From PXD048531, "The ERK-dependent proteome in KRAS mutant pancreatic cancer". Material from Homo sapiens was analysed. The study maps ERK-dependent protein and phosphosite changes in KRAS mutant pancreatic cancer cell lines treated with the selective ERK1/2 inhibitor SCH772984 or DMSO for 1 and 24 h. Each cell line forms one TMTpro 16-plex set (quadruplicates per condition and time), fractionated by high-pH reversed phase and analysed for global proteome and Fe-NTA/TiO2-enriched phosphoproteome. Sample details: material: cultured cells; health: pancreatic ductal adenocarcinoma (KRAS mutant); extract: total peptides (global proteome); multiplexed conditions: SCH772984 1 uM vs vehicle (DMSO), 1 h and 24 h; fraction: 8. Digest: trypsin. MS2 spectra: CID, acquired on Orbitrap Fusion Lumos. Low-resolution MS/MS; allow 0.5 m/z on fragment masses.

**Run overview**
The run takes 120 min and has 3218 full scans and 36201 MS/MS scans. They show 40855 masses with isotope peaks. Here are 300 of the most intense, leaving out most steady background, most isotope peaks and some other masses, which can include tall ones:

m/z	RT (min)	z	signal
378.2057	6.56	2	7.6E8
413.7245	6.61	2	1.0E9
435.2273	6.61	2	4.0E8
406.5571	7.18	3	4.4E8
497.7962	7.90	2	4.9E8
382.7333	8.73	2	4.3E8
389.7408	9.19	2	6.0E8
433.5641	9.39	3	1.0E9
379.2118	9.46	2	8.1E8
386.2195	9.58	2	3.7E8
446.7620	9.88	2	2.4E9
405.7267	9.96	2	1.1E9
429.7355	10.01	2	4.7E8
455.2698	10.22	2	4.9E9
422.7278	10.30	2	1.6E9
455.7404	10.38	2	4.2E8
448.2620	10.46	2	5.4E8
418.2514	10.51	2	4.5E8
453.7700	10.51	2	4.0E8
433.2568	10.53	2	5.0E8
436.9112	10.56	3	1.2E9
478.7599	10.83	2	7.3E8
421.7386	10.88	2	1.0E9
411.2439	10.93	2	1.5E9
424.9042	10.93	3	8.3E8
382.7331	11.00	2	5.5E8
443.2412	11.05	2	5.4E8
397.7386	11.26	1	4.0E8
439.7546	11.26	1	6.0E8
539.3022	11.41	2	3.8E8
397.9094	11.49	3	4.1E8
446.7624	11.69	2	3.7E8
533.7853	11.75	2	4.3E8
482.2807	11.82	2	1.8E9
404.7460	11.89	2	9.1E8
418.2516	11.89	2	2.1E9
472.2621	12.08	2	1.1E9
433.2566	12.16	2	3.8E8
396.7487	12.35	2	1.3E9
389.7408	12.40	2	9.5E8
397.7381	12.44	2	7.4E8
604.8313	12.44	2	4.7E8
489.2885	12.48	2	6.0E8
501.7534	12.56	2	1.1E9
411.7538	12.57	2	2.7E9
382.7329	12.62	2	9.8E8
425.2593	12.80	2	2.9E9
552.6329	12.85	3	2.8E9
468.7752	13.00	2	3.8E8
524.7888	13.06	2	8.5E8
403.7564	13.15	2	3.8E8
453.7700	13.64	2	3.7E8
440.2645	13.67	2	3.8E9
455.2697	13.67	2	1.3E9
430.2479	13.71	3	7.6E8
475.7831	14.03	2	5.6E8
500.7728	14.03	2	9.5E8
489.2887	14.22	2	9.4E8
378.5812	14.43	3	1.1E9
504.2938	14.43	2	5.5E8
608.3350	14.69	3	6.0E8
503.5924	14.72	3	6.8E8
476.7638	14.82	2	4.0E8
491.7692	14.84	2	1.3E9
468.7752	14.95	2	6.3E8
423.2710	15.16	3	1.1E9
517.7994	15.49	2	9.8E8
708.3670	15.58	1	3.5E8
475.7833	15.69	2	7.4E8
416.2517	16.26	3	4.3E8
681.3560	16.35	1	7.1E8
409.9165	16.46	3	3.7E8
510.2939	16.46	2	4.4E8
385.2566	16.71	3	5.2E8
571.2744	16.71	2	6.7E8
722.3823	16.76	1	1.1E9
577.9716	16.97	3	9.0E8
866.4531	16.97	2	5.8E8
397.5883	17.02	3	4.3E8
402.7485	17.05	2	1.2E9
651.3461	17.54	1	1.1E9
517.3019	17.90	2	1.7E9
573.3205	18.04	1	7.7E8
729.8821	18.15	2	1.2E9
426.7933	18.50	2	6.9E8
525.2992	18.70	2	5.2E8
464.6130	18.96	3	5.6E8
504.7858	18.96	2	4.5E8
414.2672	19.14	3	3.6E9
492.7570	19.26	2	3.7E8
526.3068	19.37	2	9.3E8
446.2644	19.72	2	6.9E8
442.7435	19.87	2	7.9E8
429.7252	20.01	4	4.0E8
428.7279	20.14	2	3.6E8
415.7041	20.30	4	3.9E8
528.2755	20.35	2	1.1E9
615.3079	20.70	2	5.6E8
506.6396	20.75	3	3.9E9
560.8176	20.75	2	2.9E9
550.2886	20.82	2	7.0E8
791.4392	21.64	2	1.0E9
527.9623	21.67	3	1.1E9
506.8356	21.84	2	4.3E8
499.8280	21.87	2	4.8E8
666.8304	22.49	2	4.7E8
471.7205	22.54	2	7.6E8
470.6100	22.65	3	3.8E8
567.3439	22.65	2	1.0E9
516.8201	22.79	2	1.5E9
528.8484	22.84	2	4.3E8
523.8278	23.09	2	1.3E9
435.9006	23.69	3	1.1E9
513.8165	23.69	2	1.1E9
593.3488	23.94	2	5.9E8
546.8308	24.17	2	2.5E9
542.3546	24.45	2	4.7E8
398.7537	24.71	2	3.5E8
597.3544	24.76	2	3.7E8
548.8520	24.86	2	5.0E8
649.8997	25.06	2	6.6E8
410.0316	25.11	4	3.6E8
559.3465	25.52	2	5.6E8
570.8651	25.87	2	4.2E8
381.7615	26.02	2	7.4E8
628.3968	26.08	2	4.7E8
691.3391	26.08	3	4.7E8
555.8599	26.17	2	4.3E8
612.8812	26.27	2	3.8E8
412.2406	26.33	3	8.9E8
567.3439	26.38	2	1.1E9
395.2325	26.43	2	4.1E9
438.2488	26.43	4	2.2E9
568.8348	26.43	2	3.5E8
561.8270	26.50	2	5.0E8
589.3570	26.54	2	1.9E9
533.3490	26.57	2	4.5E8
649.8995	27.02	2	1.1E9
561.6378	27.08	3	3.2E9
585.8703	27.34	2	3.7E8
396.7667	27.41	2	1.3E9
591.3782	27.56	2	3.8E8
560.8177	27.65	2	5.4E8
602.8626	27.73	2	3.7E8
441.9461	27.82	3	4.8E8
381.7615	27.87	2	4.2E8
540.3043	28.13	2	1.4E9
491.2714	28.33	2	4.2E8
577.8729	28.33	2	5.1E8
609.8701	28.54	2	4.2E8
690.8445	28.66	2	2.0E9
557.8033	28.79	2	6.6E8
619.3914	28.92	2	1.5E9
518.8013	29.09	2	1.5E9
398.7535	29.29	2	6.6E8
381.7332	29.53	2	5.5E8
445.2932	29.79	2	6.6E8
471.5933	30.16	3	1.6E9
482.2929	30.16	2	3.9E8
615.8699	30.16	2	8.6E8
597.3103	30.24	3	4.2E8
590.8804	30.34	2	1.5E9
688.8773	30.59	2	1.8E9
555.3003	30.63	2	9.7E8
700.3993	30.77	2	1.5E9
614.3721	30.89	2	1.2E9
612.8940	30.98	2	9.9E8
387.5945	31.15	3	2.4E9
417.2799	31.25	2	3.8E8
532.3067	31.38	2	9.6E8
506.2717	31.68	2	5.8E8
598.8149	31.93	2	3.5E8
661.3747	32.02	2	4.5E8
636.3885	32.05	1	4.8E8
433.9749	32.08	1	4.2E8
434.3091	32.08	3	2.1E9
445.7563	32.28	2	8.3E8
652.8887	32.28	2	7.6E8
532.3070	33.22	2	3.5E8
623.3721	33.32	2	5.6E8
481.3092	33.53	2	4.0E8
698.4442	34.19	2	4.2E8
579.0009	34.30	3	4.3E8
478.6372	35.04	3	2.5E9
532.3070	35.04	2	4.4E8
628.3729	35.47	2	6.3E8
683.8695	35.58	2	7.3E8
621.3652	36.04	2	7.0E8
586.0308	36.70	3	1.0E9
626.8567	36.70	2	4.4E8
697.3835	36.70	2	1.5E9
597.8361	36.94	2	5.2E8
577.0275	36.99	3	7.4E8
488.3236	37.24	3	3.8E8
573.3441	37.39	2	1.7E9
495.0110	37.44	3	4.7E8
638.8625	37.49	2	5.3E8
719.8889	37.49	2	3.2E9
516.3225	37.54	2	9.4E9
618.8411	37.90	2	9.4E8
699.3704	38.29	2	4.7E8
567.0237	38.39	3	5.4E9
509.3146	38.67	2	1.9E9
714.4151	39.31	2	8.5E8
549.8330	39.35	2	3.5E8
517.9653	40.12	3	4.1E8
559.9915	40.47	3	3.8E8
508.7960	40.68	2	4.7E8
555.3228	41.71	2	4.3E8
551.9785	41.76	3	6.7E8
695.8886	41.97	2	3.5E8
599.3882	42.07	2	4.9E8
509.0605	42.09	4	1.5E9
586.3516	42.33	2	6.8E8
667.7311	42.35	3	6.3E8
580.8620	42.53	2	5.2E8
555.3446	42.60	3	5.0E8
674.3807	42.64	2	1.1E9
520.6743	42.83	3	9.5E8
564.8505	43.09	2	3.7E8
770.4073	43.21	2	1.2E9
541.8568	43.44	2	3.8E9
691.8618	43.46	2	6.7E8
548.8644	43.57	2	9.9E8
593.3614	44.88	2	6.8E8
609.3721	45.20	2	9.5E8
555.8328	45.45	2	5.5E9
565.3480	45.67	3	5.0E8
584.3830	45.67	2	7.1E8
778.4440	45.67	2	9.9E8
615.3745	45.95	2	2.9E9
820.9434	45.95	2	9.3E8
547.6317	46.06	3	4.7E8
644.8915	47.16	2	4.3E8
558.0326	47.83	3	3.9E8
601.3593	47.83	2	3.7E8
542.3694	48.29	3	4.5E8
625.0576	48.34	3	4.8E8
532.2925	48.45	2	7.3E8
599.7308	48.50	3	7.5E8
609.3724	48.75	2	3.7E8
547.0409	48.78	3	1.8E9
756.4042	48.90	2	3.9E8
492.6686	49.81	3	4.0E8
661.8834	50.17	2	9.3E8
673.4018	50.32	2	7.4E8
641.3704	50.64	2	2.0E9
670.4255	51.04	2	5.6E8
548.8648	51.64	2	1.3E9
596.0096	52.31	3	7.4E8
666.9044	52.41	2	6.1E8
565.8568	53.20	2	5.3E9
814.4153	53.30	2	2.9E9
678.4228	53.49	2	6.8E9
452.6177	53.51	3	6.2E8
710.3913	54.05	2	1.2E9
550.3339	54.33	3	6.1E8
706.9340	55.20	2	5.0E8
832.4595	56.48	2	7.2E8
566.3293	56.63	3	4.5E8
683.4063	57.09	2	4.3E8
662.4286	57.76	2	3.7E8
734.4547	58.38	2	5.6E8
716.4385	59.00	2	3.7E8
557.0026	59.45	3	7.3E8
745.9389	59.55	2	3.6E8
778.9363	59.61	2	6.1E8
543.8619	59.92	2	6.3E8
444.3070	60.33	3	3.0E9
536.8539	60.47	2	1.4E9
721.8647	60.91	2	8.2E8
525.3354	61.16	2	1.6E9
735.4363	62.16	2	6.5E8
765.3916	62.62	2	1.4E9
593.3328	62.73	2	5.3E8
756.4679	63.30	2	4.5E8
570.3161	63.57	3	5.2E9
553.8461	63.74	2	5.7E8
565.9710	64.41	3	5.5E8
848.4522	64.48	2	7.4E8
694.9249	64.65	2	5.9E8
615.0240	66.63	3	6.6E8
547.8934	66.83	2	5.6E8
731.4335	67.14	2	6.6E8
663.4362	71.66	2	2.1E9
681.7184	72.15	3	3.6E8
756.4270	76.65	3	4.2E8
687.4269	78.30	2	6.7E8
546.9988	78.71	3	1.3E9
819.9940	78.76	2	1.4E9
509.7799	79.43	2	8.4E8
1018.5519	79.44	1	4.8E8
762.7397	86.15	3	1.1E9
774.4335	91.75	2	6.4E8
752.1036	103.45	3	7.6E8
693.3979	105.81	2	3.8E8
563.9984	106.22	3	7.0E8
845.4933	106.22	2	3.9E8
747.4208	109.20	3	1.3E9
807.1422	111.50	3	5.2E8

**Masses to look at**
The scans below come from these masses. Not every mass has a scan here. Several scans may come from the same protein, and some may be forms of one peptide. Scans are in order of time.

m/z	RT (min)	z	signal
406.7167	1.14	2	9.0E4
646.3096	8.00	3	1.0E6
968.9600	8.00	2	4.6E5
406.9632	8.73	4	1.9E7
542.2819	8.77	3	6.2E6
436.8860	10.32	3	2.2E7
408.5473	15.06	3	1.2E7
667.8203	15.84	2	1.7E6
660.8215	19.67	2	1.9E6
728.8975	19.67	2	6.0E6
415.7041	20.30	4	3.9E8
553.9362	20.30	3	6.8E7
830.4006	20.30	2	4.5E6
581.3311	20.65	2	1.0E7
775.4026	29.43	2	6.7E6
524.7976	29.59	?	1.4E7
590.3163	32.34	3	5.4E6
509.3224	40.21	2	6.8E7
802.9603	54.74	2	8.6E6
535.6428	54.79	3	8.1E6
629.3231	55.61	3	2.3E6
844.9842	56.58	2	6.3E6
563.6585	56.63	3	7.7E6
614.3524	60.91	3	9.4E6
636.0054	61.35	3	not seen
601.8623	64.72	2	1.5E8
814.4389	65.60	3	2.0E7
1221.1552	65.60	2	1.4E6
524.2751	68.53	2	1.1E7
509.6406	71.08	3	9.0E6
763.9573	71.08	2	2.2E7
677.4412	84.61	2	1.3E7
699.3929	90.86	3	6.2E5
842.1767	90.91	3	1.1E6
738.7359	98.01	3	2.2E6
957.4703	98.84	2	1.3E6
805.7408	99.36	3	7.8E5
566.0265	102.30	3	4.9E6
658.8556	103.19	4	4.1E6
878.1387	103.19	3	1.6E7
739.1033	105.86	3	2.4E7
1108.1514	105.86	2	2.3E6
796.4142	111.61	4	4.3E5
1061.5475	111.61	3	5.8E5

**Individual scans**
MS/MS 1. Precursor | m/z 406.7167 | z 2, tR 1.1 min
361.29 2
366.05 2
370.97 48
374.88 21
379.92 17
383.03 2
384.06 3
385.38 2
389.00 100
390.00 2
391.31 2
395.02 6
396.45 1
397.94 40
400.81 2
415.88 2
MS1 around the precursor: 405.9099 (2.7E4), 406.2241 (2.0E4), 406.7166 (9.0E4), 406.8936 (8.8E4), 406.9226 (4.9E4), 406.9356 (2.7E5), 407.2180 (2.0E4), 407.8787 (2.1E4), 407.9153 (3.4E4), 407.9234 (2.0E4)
Possible peptides: no reliable match

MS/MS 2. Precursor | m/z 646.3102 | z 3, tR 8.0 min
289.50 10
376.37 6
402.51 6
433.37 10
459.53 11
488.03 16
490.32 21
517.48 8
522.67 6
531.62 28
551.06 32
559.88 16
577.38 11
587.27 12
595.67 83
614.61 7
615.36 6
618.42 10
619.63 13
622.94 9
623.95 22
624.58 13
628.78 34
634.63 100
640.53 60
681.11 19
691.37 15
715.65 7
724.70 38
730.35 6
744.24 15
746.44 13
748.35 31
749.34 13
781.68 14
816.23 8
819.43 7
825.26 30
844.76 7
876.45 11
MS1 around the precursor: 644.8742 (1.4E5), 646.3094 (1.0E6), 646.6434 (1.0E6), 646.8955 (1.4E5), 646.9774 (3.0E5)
Possible peptides:
1. (tmtpro)-GGGAAGAGGGGSGAGGGSGGSGGR | secure
Fragment assignments: 376.37 [y4], 433.37 [y5], 490.32 [y6], 531.62 [b12²⁺], 551.06 [b13-H2O²⁺], 559.88 [b13²⁺], 577.38 [y7], 595.67 [b14²⁺], 618.42 [b5], 622.94 [y18-H2O²⁺], 623.95 [b15²⁺], 640.53 [p-H2O³⁺], 681.11 [b17²⁺], 691.37 [y9], 724.70 [b18²⁺], 730.35 [y10-H2O], 746.44 [b7], 748.35 [y10], 749.34 [y10 iso1], 781.68 [b20²⁺], 819.43 [y11], 825.26 [b21²⁺], 876.45 [y12]

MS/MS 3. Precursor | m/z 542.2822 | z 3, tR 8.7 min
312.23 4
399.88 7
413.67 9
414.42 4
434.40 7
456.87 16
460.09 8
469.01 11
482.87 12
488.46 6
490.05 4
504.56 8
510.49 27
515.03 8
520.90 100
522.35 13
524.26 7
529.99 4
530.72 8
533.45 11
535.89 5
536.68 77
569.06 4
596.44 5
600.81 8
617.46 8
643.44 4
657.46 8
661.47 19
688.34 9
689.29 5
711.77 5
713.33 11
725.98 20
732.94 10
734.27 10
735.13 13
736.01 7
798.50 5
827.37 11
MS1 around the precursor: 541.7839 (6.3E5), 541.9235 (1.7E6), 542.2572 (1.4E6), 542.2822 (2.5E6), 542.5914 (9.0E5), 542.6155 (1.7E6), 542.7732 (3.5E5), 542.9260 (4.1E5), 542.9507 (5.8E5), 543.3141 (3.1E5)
Possible peptides:
1. (tmtpro)-EVQHNC(cam)QLHR | secure
Fragment assignments: 312.23 [y2], 399.88 [b4²⁺], 414.42 [y6²⁺], 434.40 [b1], 456.87 [b5²⁺], 482.87 [y7²⁺], 533.45 [b2], 596.44 [y9²⁺], 600.81 [b7²⁺], 643.44 [b3-H2O], 657.46 [b8²⁺], 661.47 [b3], 713.33 [y5], 725.98 [b9²⁺], 798.50 [b4], 827.37 [y6]

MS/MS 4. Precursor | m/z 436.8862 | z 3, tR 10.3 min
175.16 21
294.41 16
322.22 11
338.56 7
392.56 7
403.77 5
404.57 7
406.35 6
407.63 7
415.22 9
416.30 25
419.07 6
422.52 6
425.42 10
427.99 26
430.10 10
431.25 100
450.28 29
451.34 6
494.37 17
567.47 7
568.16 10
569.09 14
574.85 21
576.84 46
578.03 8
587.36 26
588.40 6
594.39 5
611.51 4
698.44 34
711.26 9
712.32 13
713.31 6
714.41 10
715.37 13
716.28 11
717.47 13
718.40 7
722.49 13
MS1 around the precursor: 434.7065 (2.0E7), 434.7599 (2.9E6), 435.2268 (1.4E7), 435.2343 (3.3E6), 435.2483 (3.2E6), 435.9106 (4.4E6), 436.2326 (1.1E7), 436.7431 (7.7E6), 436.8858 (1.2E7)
Possible peptides:
1. (tmtpro)-EC(cam)QHQFR | secure
Fragment assignments: 175.16 [y1], 294.41 [y4²⁺], 322.22 [y2], 406.35 [a1], 431.25 [p-H2O³⁺], 450.28 [y3], 451.34 [y3 iso1], 494.37 [b5²⁺], 568.16 [b6²⁺], 587.36 [y4], 588.40 [y4 iso1], 594.39 [b2], 715.37 [y5], 722.49 [b3]

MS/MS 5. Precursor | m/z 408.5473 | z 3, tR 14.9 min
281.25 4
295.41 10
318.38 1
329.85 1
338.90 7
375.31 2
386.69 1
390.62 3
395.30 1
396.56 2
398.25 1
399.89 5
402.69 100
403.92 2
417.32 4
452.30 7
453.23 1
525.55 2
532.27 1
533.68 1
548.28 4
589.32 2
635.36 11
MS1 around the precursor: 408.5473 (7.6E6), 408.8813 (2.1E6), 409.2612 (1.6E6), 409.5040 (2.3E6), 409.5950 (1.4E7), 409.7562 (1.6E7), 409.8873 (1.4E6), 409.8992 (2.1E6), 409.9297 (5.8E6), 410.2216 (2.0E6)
Possible peptides:
1. (tmtpro)-FHSMNQR | secure
Fragment assignments: 295.41 [b2²⁺], 338.90 [b3²⁺], 402.69 [p-H2O³⁺], 417.32 [y3], 452.30 [b1], 453.23 [b1 iso1], 525.55 [b6²⁺], 548.28 [y4], 635.36 [y5]

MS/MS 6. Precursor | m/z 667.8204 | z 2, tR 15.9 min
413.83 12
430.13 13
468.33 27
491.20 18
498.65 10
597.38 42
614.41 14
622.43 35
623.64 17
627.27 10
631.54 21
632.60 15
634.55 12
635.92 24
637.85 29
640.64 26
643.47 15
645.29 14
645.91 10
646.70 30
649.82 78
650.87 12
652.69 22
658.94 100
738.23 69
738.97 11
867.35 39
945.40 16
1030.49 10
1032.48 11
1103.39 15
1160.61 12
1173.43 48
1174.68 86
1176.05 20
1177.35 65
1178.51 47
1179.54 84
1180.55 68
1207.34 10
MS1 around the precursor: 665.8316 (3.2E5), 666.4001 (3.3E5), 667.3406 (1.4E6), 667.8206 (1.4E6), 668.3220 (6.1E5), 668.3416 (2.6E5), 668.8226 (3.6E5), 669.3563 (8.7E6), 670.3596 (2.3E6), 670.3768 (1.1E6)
Possible peptides:
1. (tmtpro)-YESC(cam)TSAGR | secure
Fragment assignments: 468.33 [b1], 491.20 [y5], 597.38 [b2], 658.94 [p-H2O²⁺], 738.23 [y7], 867.35 [y8], 945.40 [b5], 1032.48 [b6], 1103.39 [b7], 1160.61 [b8]

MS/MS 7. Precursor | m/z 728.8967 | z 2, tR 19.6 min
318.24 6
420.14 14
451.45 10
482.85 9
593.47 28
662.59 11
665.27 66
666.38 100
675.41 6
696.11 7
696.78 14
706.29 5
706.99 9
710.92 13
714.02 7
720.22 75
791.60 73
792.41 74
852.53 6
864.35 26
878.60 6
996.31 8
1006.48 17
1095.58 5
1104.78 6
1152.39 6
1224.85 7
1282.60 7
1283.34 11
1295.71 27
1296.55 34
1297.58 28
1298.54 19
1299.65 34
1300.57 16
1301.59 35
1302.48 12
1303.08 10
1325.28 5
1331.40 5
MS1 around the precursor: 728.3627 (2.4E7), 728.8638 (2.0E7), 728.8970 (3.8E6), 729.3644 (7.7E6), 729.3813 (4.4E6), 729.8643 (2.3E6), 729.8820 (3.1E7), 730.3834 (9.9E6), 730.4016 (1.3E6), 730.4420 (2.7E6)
Possible peptides:
1. (tmtpro)-DNASGDAAK(tmtpro) | probable
Fragment assignments: 420.14 [b1], 451.45 [y1], 593.47 [y3], 675.41 [b4-NH3], 720.22 [p-H2O²⁺], 852.53 [y6], 864.35 [b6], 1006.48 [b8]

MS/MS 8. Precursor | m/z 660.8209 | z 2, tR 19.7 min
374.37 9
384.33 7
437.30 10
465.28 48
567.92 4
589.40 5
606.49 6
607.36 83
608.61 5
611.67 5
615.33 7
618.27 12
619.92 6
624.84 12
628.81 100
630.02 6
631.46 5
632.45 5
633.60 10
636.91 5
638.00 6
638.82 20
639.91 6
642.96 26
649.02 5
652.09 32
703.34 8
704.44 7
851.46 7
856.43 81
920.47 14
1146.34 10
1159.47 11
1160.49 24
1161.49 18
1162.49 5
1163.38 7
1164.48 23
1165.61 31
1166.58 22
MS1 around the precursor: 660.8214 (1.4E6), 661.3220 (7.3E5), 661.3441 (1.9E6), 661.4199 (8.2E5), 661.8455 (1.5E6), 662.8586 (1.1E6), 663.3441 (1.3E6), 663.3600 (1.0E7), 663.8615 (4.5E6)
Possible peptides:
1. (tmtpro)-C(cam)PPC(cam)TPER | probable
Fragment assignments: 384.33 [y3-NH3], 437.30 [a1], 465.28 [b1], 631.46 [a3], 652.09 [p-H2O²⁺], 856.43 [y7], 920.47 [b5], 1146.34 [b7]

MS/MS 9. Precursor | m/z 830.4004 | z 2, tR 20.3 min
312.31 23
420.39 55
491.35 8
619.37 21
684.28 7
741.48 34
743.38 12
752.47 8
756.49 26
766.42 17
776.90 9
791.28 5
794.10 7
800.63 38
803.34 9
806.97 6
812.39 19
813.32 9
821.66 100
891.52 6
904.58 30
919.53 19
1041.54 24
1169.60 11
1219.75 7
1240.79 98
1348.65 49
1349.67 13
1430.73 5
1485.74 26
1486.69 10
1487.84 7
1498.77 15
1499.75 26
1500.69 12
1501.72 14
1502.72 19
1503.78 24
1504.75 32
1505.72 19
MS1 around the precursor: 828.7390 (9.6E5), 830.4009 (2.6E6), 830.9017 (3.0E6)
Possible peptides:
1. (tmtpro)-DAQHYGGWEHR | secure
Fragment assignments: 312.31 [y2], 420.39 [b1], 491.35 [b2], 619.37 [b3], 684.28 [y5], 741.48 [y6], 743.38 [b10²⁺], 756.49 [b4], 821.66 [p-H2O²⁺], 891.52 [a5], 904.58 [y7], 919.53 [b5], 1041.54 [y8], 1169.60 [y9], 1219.75 [b8], 1240.79 [y10], 1348.65 [b9], 1349.67 [b9 iso1], 1485.74 [b10], 1486.69 [b10 iso1]

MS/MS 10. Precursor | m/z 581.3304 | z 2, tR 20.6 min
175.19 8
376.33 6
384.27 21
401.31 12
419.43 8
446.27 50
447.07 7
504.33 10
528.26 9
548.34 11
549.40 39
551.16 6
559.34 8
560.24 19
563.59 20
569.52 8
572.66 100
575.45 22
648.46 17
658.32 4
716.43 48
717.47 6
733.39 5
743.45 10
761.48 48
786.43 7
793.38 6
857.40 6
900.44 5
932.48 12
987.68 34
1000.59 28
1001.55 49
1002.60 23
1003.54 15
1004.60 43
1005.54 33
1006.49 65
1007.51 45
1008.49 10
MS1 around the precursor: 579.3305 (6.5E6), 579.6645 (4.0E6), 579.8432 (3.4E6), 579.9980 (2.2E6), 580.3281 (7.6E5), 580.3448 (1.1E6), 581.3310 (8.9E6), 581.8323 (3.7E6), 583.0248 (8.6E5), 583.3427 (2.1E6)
Possible peptides:
1. (tmtpro)-AQPDAISR | favoured
Fragment assignments: 175.19 [y1], 376.33 [b1], 446.27 [y4], 447.07 [y4 iso1], 504.33 [b2], 572.66 [p-H2O²⁺], 658.32 [y6], 716.43 [b4], 717.47 [b4 iso1], 786.43 [y7], 900.44 [b6], 987.68 [b7]

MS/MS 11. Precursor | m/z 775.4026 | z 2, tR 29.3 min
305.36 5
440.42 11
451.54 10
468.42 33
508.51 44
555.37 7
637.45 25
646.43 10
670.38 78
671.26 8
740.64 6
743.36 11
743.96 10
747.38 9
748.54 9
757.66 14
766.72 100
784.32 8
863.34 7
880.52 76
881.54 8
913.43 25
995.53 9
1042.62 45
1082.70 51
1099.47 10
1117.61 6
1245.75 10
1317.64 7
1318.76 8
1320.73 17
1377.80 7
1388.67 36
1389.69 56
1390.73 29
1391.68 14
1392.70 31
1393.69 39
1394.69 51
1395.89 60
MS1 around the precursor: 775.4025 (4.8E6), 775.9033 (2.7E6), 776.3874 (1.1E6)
Possible peptides:
1. (tmtpro)-YSDNEEGK(tmtpro) | secure
Fragment assignments: 440.42 [a1], 451.54 [y1], 468.42 [b1], 508.51 [y2], 555.37 [b2], 637.45 [y3], 670.38 [b3], 671.26 [b3 iso1], 766.72 [p-H2O²⁺], 784.32 [b4], 880.52 [y5], 881.54 [y5 iso1], 913.43 [b5], 995.53 [y6], 1042.62 [b6], 1082.70 [y7], 1099.47 [b7]

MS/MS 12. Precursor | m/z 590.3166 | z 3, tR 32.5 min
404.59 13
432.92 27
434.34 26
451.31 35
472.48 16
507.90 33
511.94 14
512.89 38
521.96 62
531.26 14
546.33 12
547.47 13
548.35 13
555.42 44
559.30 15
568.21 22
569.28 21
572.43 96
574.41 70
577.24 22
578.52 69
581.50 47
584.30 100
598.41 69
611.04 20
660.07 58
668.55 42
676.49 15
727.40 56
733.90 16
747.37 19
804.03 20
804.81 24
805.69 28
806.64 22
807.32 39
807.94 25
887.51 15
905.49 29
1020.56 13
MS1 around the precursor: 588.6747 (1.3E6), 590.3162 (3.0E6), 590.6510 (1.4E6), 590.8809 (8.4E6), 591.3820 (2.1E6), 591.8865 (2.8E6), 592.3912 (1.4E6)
Possible peptides:
1. (tmtpro)-EPEGTSHEFK(tmtpro) | secure
Fragment assignments: 432.92 [y4²⁺], 434.34 [b1 or y1-NH3], 451.31 [y1], 512.89 [b7-H2O²⁺], 521.96 [b7²⁺], 531.26 [b2], 546.33 [y7-H2O²⁺], 555.42 [y7²⁺], 577.24 [b8-H2O²⁺], 584.30 [p-H2O³⁺], 598.41 [y2], 660.07 [b9²⁺], 668.55 [y9²⁺], 727.40 [y3], 905.49 [b6]

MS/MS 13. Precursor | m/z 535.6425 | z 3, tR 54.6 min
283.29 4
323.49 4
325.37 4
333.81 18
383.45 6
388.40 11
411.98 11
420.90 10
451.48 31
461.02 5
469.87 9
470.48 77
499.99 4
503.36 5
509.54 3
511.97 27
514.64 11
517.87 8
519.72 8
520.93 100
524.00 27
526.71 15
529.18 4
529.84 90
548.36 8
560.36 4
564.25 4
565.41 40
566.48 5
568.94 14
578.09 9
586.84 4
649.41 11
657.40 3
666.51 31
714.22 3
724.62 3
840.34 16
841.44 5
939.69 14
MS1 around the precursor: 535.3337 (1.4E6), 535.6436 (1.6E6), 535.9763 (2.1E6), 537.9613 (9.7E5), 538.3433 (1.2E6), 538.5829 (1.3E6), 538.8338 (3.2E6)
Possible peptides:
1. (tmtpro)-FSATEVTNK(tmtpro) | secure
Fragment assignments: 283.29 [y2²⁺], 333.81 [y3²⁺], 383.45 [y4²⁺], 411.98 [b5-H2O²⁺], 420.90 [b5²⁺], 451.48 [y1], 470.48 [b6²⁺], 511.97 [b7-H2O²⁺], 520.93 [b7²⁺], 529.84 [p-H2O³⁺], 548.36 [y2-NH3], 565.41 [y2], 566.48 [y2 iso1], 578.09 [b8²⁺], 649.41 [y3-NH3], 666.51 [y3], 840.34 [b5], 841.44 [b5 iso1], 939.69 [b6]

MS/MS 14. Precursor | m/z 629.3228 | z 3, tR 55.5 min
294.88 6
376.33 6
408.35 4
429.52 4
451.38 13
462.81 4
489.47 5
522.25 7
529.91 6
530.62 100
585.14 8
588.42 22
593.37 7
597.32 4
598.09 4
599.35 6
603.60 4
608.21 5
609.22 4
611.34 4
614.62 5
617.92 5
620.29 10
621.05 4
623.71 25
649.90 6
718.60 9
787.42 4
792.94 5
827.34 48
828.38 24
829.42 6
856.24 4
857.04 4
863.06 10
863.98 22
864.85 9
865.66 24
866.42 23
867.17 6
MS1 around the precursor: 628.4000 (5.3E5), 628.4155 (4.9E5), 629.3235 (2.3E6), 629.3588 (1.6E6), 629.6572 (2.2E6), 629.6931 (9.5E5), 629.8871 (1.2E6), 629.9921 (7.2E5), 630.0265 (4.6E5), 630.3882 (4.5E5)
Possible peptides:
1. (tmtpro)-SC(cam)C(cam)DPFNIHK(tmtpro) | probable
Fragment assignments: 451.38 [y1], 462.81 [b5²⁺], 530.62 [y6²⁺], 588.42 [y2], 593.37 [b7²⁺], 623.71 [p-H2O³⁺], 649.90 [b8²⁺], 718.60 [b9²⁺], 827.34 [b4], 828.38 [b4 iso1]

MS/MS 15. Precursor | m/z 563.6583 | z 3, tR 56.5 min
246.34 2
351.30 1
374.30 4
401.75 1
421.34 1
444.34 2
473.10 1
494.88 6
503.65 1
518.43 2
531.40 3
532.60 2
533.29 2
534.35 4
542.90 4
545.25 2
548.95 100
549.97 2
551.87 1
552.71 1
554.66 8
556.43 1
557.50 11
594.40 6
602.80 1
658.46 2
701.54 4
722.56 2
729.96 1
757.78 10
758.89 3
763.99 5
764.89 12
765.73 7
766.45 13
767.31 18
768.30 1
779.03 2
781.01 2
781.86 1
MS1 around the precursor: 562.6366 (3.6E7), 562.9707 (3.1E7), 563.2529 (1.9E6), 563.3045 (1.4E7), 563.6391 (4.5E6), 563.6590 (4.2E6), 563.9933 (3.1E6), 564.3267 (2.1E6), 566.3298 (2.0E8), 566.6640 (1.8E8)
Possible peptides:
1. (tmtpro)-LLAVTGEQAQQAR | probable
Fragment assignments: 246.34 [y2], 374.30 [y3], 531.40 [b2], 594.40 [b9²⁺], 658.46 [b10²⁺], 722.56 [b11²⁺], 757.78 [b12²⁺]

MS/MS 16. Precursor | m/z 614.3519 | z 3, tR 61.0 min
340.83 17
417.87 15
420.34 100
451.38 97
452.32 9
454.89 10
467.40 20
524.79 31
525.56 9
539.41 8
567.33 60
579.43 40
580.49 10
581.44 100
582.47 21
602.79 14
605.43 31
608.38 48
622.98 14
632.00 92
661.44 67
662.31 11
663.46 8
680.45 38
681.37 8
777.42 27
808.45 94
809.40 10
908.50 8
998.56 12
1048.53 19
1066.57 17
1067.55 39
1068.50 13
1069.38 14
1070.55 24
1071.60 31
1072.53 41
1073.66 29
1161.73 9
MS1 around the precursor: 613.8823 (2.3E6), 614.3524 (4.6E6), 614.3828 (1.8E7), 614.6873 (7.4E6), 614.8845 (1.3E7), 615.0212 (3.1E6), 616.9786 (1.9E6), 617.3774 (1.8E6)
Possible peptides:
1. (tmtpro)-LC(cam)QQVDITQK(tmtpro) | secure
Fragment assignments: 340.83 [y3²⁺], 417.87 [b4²⁺], 451.38 [y1], 452.32 [y1 iso1], 454.89 [y5²⁺], 467.40 [b5²⁺], 524.79 [b6²⁺], 579.43 [y2], 580.49 [y2 iso1], 581.44 [b7²⁺], 608.38 [p-H2O³⁺], 622.98 [b8-H2O²⁺], 632.00 [b8²⁺], 680.45 [y3], 681.37 [y3 iso1], 908.50 [y5], 1048.53 [b6], 1161.73 [b7]

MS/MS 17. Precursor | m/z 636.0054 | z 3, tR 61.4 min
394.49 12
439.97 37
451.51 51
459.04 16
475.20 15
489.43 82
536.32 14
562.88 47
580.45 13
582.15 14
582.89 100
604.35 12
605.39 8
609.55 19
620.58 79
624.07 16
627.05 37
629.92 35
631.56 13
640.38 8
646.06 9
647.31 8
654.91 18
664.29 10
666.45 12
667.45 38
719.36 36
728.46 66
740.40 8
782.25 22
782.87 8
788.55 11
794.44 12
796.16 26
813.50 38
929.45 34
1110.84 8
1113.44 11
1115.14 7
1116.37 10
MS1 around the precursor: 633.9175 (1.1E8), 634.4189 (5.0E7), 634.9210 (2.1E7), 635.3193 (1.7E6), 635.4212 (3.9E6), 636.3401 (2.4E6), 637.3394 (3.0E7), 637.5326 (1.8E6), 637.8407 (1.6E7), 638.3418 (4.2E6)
Possible peptides:
1. (tmtpro)-HLC(cam)YVFDSEK(tmtpro) | secure
Fragment assignments: 439.97 [b4²⁺], 451.51 [y1], 489.43 [b5²⁺], 562.88 [b6²⁺], 580.45 [y2], 620.58 [b7²⁺], 654.91 [b8-H2O²⁺], 664.29 [b8²⁺], 667.45 [y3], 719.36 [b9-H2O²⁺], 728.46 [b9²⁺], 782.25 [y4], 929.45 [y5]

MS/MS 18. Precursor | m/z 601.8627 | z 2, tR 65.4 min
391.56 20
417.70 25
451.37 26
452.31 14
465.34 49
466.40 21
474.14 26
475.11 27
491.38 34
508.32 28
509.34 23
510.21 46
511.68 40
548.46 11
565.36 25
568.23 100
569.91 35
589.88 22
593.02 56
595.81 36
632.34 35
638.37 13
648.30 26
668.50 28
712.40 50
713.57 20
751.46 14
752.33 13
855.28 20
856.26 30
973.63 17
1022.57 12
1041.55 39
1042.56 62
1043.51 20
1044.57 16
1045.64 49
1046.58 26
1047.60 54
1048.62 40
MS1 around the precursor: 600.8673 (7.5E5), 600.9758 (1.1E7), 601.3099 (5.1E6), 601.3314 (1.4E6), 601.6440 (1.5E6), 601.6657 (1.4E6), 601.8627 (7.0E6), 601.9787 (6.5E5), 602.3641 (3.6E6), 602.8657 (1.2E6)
Possible peptides: unknown

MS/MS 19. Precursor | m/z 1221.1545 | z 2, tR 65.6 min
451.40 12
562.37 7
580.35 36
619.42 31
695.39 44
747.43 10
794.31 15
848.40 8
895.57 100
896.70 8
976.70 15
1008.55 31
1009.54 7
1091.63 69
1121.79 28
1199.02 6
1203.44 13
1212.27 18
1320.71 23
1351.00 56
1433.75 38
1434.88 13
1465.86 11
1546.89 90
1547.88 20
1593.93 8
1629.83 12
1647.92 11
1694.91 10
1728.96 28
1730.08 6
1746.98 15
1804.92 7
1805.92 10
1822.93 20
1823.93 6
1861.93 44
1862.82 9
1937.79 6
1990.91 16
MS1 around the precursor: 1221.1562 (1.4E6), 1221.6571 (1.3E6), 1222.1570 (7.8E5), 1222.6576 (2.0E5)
Possible peptides:
1. (tmtpro)-AQDQTQDTQLITVDEK(tmtpro) | secure
Fragment assignments: 451.40 [y1], 562.37 [y2-H2O], 580.35 [y2], 619.42 [b3], 695.39 [y3], 747.43 [b4], 794.31 [y4], 848.40 [b5], 895.57 [y5], 896.70 [y5 iso1], 976.70 [b6], 1008.55 [y6], 1009.54 [y6 iso1], 1091.63 [b7], 1121.79 [y7], 1212.27 [p-H2O²⁺], 1320.71 [b9], 1351.00 [y9], 1433.75 [b10], 1434.88 [b10 iso1], 1465.86 [y10], 1546.89 [b11], 1547.88 [b11 iso1], 1593.93 [y11], 1629.83 [b12-H2O], 1647.92 [b12], 1694.91 [y12], 1728.96 [b13-H2O], 1746.98 [b13], 1804.92 [y13-H2O], 1805.92 [y13-NH3], 1822.93 [y13], 1823.93 [y13 iso1], 1861.93 [b14], 1862.82 [b14 iso1], 1990.91 [b15]

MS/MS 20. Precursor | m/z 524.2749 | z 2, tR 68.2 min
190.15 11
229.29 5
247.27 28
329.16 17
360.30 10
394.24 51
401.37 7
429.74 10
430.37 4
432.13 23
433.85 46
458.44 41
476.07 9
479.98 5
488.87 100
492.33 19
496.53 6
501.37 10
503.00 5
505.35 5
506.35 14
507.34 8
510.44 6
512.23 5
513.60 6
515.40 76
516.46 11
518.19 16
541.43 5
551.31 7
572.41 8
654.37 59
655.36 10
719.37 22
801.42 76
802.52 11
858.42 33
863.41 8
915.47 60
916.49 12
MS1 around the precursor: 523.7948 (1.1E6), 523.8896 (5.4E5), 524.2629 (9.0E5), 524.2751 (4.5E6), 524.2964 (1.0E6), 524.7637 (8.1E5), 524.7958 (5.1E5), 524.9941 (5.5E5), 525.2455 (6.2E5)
Possible peptides: unassigned

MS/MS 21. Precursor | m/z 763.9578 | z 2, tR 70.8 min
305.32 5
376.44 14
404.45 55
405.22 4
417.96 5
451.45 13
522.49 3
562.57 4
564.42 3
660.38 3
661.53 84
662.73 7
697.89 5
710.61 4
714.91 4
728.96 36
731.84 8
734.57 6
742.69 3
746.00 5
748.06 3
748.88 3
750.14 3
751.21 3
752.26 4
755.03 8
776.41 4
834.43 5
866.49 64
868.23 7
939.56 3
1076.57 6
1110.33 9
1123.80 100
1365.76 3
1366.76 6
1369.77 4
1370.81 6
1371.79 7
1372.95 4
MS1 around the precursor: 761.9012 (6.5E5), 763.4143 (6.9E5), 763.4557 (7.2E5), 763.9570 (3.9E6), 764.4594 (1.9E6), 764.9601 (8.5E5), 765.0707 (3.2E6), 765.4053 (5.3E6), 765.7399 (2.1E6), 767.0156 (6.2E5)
Possible peptides:
1. (tmtpro)-VPSYDPLK(tmtpro) | secure
Fragment assignments: 376.44 [a1], 404.45 [b1], 451.45 [y1], 562.57 [y7²⁺], 564.42 [y2], 661.53 [y3], 662.73 [y3 iso1], 755.03 [p-H2O²⁺], 776.41 [y4], 866.49 [b5], 939.56 [y5], 1076.57 [b7], 1123.80 [y7]

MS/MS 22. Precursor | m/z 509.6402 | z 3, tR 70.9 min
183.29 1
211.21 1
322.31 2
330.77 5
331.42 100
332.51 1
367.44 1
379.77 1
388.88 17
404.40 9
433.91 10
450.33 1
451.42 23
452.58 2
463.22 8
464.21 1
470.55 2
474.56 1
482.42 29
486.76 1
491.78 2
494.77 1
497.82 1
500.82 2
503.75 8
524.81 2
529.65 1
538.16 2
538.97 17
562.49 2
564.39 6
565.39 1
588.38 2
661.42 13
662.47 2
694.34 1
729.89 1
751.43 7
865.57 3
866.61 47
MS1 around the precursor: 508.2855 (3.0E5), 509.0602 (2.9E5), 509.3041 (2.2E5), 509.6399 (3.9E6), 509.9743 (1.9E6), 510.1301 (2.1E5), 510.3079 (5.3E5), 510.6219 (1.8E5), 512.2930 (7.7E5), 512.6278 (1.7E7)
The same neutral mass as scan 21, at another charge and at about the same time. Recurring here: that scan's b1, b5, y1, y2, y3 and y7²⁺.
Possible peptides:
1. (tmtpro)-VPSYDPLK(tmtpro) | secure
Fragment assignments: 331.42 [y3²⁺], 388.88 [y4²⁺], 404.40 [b1], 433.91 [b5²⁺], 451.42 [y1], 452.58 [y1 iso1], 482.42 [b6²⁺], 503.75 [p-H2O³⁺], 538.97 [b7²⁺], 562.49 [y7²⁺], 564.39 [y2], 565.39 [y2 iso1], 661.42 [y3], 662.47 [y3 iso1], 751.43 [b4], 866.61 [b5]

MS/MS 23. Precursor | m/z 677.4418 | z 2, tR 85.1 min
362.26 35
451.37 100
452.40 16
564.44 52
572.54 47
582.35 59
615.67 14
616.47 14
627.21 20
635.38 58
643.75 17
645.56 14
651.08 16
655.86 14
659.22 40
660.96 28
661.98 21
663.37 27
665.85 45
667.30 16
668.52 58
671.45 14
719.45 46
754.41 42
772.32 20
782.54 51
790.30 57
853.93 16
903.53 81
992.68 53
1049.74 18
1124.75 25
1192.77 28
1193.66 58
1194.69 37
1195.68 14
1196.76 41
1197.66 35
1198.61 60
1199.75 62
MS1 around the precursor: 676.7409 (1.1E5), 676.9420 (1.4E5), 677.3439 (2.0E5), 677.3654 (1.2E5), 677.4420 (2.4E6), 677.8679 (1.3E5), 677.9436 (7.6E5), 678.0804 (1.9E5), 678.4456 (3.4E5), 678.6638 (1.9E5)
Possible peptides:
1. (tmtpro)-GPIFALK(tmtpro) | probable
Fragment assignments: 362.26 [b1], 451.37 [y1], 452.40 [y1 iso1], 564.44 [y2], 572.54 [b3], 635.38 [y3], 668.52 [p-H2O²⁺], 719.45 [b4], 782.54 [y4], 903.53 [b6], 992.68 [y6]

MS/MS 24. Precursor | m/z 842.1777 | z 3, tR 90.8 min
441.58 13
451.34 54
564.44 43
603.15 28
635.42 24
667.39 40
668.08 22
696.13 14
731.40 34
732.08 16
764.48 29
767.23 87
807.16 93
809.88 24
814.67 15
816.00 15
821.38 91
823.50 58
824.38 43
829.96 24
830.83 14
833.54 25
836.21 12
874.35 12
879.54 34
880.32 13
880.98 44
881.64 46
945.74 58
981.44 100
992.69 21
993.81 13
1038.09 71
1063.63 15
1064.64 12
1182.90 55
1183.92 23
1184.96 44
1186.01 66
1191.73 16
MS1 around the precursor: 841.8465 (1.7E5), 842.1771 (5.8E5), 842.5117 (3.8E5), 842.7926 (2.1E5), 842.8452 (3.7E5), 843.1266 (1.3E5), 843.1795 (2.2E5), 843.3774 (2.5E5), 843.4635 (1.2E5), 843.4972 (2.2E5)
Possible peptides:
1. (tmtpro)-SGK(tmtpro)PILEGAALDEALK(tmtpro) | secure
Fragment assignments: 441.58 [b3²⁺], 451.34 [y1], 564.44 [y2], 603.15 [b6²⁺], 635.42 [y3], 667.39 [b7²⁺], 696.13 [b8²⁺], 731.40 [b9²⁺], 764.48 [y4], 767.23 [b10²⁺], 814.67 [b11-H2O²⁺], 823.50 [b11²⁺], 836.21 [p-H2O³⁺], 879.54 [y5], 880.98 [b12²⁺], 881.64 [b3], 945.74 [b13²⁺], 981.44 [b14²⁺], 992.69 [y6], 993.81 [y6 iso1], 1038.09 [b15²⁺], 1063.63 [y7], 1064.64 [y7 iso1], 1191.73 [y9]

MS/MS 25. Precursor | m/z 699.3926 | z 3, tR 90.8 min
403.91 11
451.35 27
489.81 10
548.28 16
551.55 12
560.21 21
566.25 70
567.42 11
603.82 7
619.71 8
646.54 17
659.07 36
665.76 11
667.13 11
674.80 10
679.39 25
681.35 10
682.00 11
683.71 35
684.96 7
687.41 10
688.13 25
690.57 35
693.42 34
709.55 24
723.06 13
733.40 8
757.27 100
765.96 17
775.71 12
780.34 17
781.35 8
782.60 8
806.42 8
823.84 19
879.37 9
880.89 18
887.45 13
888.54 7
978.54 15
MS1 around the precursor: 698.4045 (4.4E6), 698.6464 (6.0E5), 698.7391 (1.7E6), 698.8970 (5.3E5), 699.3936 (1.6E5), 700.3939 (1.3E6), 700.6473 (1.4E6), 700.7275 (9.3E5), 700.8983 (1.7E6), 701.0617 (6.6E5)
Possible peptides:
1. (tmtpro)-QLNLNNEWTLDK(tmtpro) | secure
Fragment assignments: 451.35 [y1], 548.28 [y6²⁺ or y2-H2O], 566.25 [y2], 567.42 [y2 iso1], 659.07 [b8²⁺], 679.39 [y3], 693.42 [p-H2O³⁺], 709.55 [b9²⁺], 765.96 [b10²⁺], 775.71 [y10²⁺], 780.34 [y4], 781.35 [y4 iso1], 887.45 [b5], 888.54 [b5 iso1]

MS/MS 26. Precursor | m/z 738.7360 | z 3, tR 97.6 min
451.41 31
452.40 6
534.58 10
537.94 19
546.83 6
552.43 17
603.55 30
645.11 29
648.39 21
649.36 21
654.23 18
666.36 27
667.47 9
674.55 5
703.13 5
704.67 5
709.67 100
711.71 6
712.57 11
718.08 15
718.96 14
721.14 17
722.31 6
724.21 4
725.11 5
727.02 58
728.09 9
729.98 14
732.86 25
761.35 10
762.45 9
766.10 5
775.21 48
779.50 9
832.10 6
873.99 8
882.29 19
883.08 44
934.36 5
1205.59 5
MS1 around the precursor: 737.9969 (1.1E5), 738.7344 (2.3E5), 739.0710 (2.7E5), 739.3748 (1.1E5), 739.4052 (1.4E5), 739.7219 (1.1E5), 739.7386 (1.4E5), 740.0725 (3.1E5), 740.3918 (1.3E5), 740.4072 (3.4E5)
Possible peptides:
1. (tmtpro)-DC(cam)SGPLSALTELNTK(tmtpro) | secure
Fragment assignments: 451.41 [y1], 452.40 [y1 iso1], 537.94 [b8-H2O²⁺], 546.83 [b8²⁺], 552.43 [y2], 603.55 [b9²⁺], 645.11 [b10-H2O²⁺], 648.39 [y3-H2O], 654.23 [b10²⁺], 666.36 [y3], 667.47 [y3 iso1], 709.67 [b11-H2O²⁺], 732.86 [p-H2O³⁺], 775.21 [b12²⁺], 779.50 [y4], 832.10 [b13²⁺], 934.36 [b6], 1205.59 [b9]

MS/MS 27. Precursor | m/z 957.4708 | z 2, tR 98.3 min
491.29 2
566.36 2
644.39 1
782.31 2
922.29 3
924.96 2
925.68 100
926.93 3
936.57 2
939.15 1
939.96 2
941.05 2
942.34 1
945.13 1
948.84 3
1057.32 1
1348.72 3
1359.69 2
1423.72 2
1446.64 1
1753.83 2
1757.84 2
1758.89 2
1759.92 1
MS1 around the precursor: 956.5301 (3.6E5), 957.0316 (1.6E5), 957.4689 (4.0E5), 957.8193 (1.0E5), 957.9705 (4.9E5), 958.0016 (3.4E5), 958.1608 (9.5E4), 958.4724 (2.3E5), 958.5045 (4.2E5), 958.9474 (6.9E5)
Possible peptides:
1. (tmtpro)-WYQM(ox)GAYQPFFR | probable
Fragment assignments: 491.29 [b1], 566.36 [y4], 1348.72 [b8]

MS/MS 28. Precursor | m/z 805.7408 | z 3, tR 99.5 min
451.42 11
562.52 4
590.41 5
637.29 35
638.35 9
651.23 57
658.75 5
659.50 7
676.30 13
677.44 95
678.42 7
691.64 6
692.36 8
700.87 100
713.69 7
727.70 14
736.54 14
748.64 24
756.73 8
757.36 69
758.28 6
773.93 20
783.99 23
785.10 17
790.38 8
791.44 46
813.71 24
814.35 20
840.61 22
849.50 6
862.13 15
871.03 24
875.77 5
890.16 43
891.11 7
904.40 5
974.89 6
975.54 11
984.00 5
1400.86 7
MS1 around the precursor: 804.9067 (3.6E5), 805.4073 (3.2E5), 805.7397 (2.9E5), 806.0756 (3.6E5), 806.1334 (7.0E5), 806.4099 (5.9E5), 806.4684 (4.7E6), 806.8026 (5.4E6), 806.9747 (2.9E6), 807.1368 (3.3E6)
Possible peptides:
1. (ac)-SSAC(cam)DAGDHYPLHLLVWK(tmtpro) | probable
Fragment assignments: 451.42 [y1], 637.29 [y2], 638.35 [y2 iso1], 658.75 [b12²⁺], 727.70 [b13²⁺], 736.54 [y3], 783.99 [b14²⁺], 840.61 [b15²⁺], 849.50 [y4], 890.16 [b16²⁺], 975.54 [y14-H2O²⁺]

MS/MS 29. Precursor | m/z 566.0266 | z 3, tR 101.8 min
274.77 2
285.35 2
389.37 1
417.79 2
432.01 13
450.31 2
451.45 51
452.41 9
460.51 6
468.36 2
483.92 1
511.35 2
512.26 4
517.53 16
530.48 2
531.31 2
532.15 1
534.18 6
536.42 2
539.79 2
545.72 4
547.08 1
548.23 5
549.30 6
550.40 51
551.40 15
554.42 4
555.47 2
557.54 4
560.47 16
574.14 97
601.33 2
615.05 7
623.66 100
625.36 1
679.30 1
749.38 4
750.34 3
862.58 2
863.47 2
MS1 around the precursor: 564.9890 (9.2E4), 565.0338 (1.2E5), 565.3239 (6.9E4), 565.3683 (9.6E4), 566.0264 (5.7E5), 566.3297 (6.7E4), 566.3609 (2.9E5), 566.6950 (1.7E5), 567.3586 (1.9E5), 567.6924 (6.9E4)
Possible peptides:
1. (tmtpro)-YPALIGNLVK(tmtpro) | secure
Fragment assignments: 432.01 [b5²⁺], 451.45 [y1], 452.41 [y1 iso1], 460.51 [b6²⁺], 517.53 [b7²⁺], 550.40 [y2], 551.40 [y2 iso1], 560.47 [p-H2O³⁺], 574.14 [b8²⁺], 623.66 [b9²⁺], 749.38 [b4], 862.58 [b5], 863.47 [b5 iso1]

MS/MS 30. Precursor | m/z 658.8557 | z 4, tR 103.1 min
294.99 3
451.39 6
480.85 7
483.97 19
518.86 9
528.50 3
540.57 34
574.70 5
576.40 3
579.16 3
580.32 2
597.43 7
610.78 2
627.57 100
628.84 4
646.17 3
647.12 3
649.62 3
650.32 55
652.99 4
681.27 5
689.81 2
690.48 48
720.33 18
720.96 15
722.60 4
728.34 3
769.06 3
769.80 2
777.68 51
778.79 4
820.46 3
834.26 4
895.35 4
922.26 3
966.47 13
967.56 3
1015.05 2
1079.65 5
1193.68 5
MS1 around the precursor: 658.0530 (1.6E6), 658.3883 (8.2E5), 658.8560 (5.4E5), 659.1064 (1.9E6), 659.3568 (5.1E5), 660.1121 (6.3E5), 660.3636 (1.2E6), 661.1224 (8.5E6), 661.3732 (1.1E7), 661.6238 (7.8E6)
Possible peptides:
1. (tmtpro)-VGDFGDAINWPTPGEIAHK(tmtpro) | secure
Fragment assignments: 451.39 [y1], 483.97 [b7²⁺], 518.86 [y11³⁺], 528.50 [y7²⁺], 540.57 [b8²⁺], 576.40 [b3], 597.43 [b9²⁺], 627.57 [y9²⁺], 690.48 [b10²⁺], 720.33 [y10²⁺], 777.68 [y11²⁺], 834.26 [y12²⁺], 966.47 [b7], 967.56 [b7 iso1], 1079.65 [b8], 1193.68 [b9]

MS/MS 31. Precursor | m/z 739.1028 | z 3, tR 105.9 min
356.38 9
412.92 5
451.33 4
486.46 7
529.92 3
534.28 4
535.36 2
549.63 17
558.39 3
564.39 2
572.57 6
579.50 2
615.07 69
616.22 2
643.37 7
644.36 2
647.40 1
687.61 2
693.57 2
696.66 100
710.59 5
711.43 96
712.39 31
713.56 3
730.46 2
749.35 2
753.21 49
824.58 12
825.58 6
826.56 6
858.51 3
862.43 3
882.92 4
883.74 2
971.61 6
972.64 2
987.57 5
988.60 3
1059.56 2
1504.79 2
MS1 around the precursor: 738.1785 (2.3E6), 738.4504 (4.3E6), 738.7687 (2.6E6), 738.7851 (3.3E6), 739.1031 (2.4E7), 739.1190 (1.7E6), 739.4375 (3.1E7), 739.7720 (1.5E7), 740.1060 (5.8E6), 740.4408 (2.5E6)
Possible peptides:
1. (tmtpro)-GPLASQISGLYLPYK(tmtpro) | secure
Fragment assignments: 356.38 [y3²⁺], 412.92 [y4²⁺], 451.33 [y1], 486.46 [b7²⁺], 529.92 [b8²⁺], 549.63 [b9-H2O²⁺], 558.39 [b9²⁺], 572.57 [b3], 615.07 [b10²⁺], 643.37 [b4], 644.36 [b4 iso1], 687.61 [b11-H2O²⁺], 696.66 [b11²⁺], 711.43 [y3], 712.39 [y3 iso1], 730.46 [b5], 753.21 [b12²⁺], 824.58 [y4], 825.58 [y4 iso1], 858.51 [b6], 882.92 [b14²⁺], 971.61 [b7], 972.64 [b7 iso1], 987.57 [y5], 988.60 [y5 iso1], 1504.79 [b12]

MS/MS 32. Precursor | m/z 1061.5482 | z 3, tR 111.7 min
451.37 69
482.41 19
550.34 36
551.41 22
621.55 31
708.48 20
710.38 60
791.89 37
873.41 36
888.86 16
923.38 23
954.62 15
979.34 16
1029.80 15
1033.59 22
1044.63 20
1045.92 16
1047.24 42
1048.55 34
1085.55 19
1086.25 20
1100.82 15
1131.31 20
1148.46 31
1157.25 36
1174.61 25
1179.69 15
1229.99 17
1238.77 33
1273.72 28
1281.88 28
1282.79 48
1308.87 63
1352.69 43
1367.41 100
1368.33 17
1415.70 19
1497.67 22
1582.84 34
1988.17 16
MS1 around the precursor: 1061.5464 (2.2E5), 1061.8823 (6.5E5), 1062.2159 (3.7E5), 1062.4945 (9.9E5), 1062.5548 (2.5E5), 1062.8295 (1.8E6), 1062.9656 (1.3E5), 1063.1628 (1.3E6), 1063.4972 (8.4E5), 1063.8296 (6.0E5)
Possible peptides:
1. (tmtpro)-LQEFQNFEQIFEEC(cam)ISQSAVK(tmtpro) | probable
Fragment assignments: 451.37 [y1], 550.34 [y2], 621.55 [y3], 708.48 [y4], 791.89 [b10²⁺], 923.38 [y6], 1179.69 [y8-NH3], 1281.88 [b18²⁺]

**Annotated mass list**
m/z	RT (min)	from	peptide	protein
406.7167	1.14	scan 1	unknown	-
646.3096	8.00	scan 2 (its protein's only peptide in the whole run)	(tmtpro)-GGGAAGAGGGGSGAGGGSGGSGGR	KLHDC10 (rests on one peptide)
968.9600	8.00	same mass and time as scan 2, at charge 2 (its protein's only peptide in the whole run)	(tmtpro)-GGGAAGAGGGGSGAGGGSGGSGGR	KLHDC10 (rests on one peptide)
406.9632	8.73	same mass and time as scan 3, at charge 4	(tmtpro)-EVQHNC(cam)QLHR	GULP1
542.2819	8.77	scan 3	(tmtpro)-EVQHNC(cam)QLHR	GULP1
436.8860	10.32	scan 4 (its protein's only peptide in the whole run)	(tmtpro)-EC(cam)QHQFR	WNT2 (or a close relative) (rests on one peptide)
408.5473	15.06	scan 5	(tmtpro)-FHSMNQR	EPS8L2
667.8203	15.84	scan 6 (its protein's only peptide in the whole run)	(tmtpro)-YESC(cam)TSAGR	MMP2 (rests on one peptide)
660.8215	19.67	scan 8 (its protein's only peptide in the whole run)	(tmtpro)-C(cam)PPC(cam)TPER	IGFBP2 (rests on one peptide)
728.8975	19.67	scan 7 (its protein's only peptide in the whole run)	(tmtpro)-DNASGDAAK(tmtpro)	EGLN1 (rests on one peptide)
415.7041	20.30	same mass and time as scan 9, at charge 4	(tmtpro)-DAQHYGGWEHR	GANAB
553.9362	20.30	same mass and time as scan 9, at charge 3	(tmtpro)-DAQHYGGWEHR	GANAB
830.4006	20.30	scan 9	(tmtpro)-DAQHYGGWEHR	GANAB
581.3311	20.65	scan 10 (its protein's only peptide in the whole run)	(tmtpro)-AQPDAISR (uncertain)	SBF1, if the peptide is right (rests on one peptide)
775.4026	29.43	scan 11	(tmtpro)-YSDNEEGK(tmtpro)	TMPO
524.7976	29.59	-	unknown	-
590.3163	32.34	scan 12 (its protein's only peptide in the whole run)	(tmtpro)-EPEGTSHEFK(tmtpro)	MTF2 (rests on one peptide)
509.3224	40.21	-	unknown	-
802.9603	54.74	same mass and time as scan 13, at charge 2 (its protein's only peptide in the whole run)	(tmtpro)-FSATEVTNK(tmtpro)	CCAR2 (rests on one peptide)
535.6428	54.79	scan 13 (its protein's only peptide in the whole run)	(tmtpro)-FSATEVTNK(tmtpro)	CCAR2 (rests on one peptide)
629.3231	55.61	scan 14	(tmtpro)-SC(cam)C(cam)DPFNIHK(tmtpro)	ARL14EP
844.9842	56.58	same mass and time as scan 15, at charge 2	(tmtpro)-LLAVTGEQAQQAR	AARS2
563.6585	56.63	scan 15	(tmtpro)-LLAVTGEQAQQAR	AARS2
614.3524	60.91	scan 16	(tmtpro)-LC(cam)QQVDITQK(tmtpro)	MFN1
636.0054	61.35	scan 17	(tmtpro)-HLC(cam)YVFDSEK(tmtpro)	GULP1
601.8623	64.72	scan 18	unknown	-
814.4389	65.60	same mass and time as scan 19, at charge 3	(tmtpro)-AQDQTQDTQLITVDEK(tmtpro)	NDUFS4
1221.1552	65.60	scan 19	(tmtpro)-AQDQTQDTQLITVDEK(tmtpro)	NDUFS4
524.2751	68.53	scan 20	unknown	-
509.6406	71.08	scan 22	(tmtpro)-VPSYDPLK(tmtpro)	NT5E
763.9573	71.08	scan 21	(tmtpro)-VPSYDPLK(tmtpro)	NT5E
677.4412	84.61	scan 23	(tmtpro)-GPIFALK(tmtpro)	TBL1XR1 (or a close relative)
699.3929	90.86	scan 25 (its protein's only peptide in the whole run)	(tmtpro)-QLNLNNEWTLDK(tmtpro)	LRRC8A (rests on one peptide)
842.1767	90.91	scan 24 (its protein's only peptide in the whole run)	(tmtpro)-SGK(tmtpro)PILEGAALDEALK(tmtpro)	HAUS3 (rests on one peptide)
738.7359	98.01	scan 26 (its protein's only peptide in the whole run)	(tmtpro)-DC(cam)SGPLSALTELNTK(tmtpro)	BNIP1 (rests on one peptide)
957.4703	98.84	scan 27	(tmtpro)-WYQM(ox)GAYQPFFR	GANAB
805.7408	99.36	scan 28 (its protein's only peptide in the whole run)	(ac)-SSAC(cam)DAGDHYPLHLLVWK(tmtpro)	ANKRD13A (rests on one peptide)
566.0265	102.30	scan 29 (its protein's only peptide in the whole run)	(tmtpro)-YPALIGNLVK(tmtpro)	MRPL20 (rests on one peptide)
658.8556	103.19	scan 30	(tmtpro)-VGDFGDAINWPTPGEIAHK(tmtpro)	LARP1
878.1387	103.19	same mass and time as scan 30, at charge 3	(tmtpro)-VGDFGDAINWPTPGEIAHK(tmtpro)	LARP1
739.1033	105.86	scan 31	(tmtpro)-GPLASQISGLYLPYK(tmtpro)	NT5E
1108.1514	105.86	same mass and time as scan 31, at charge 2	(tmtpro)-GPLASQISGLYLPYK(tmtpro)	NT5E
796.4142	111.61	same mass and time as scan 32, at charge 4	(tmtpro)-LQEFQNFEQIFEEC(cam)ISQSAVK(tmtpro)	MFN1
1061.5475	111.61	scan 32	(tmtpro)-LQEFQNFEQIFEEC(cam)ISQSAVK(tmtpro)	MFN1

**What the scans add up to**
- Scans 3 and 17: 2 peptides of PTB domain-containing engulfment adapter protein 1 (GULP1, Q9UBP9). These scans cover residues 88-97 and 123-132 of its 304 residues.
- Scans 9 and 27: 2 peptides of Neutral alpha-glucosidase AB (GANAB, Q14697). These scans cover residues 559-569 and 663-674 of its 944 residues.
- Scans 16 and 32: 2 peptides of Mitofusin-1 (MFN1, Q8IWA4). These scans cover residues 314-334 and 680-689 of its 741 residues.
- Scans 21, 22 and 31: 2 peptides of 5'-nucleotidase (NT5E, P21589). These scans cover residues 148-162 and 481-488 of its 574 residues.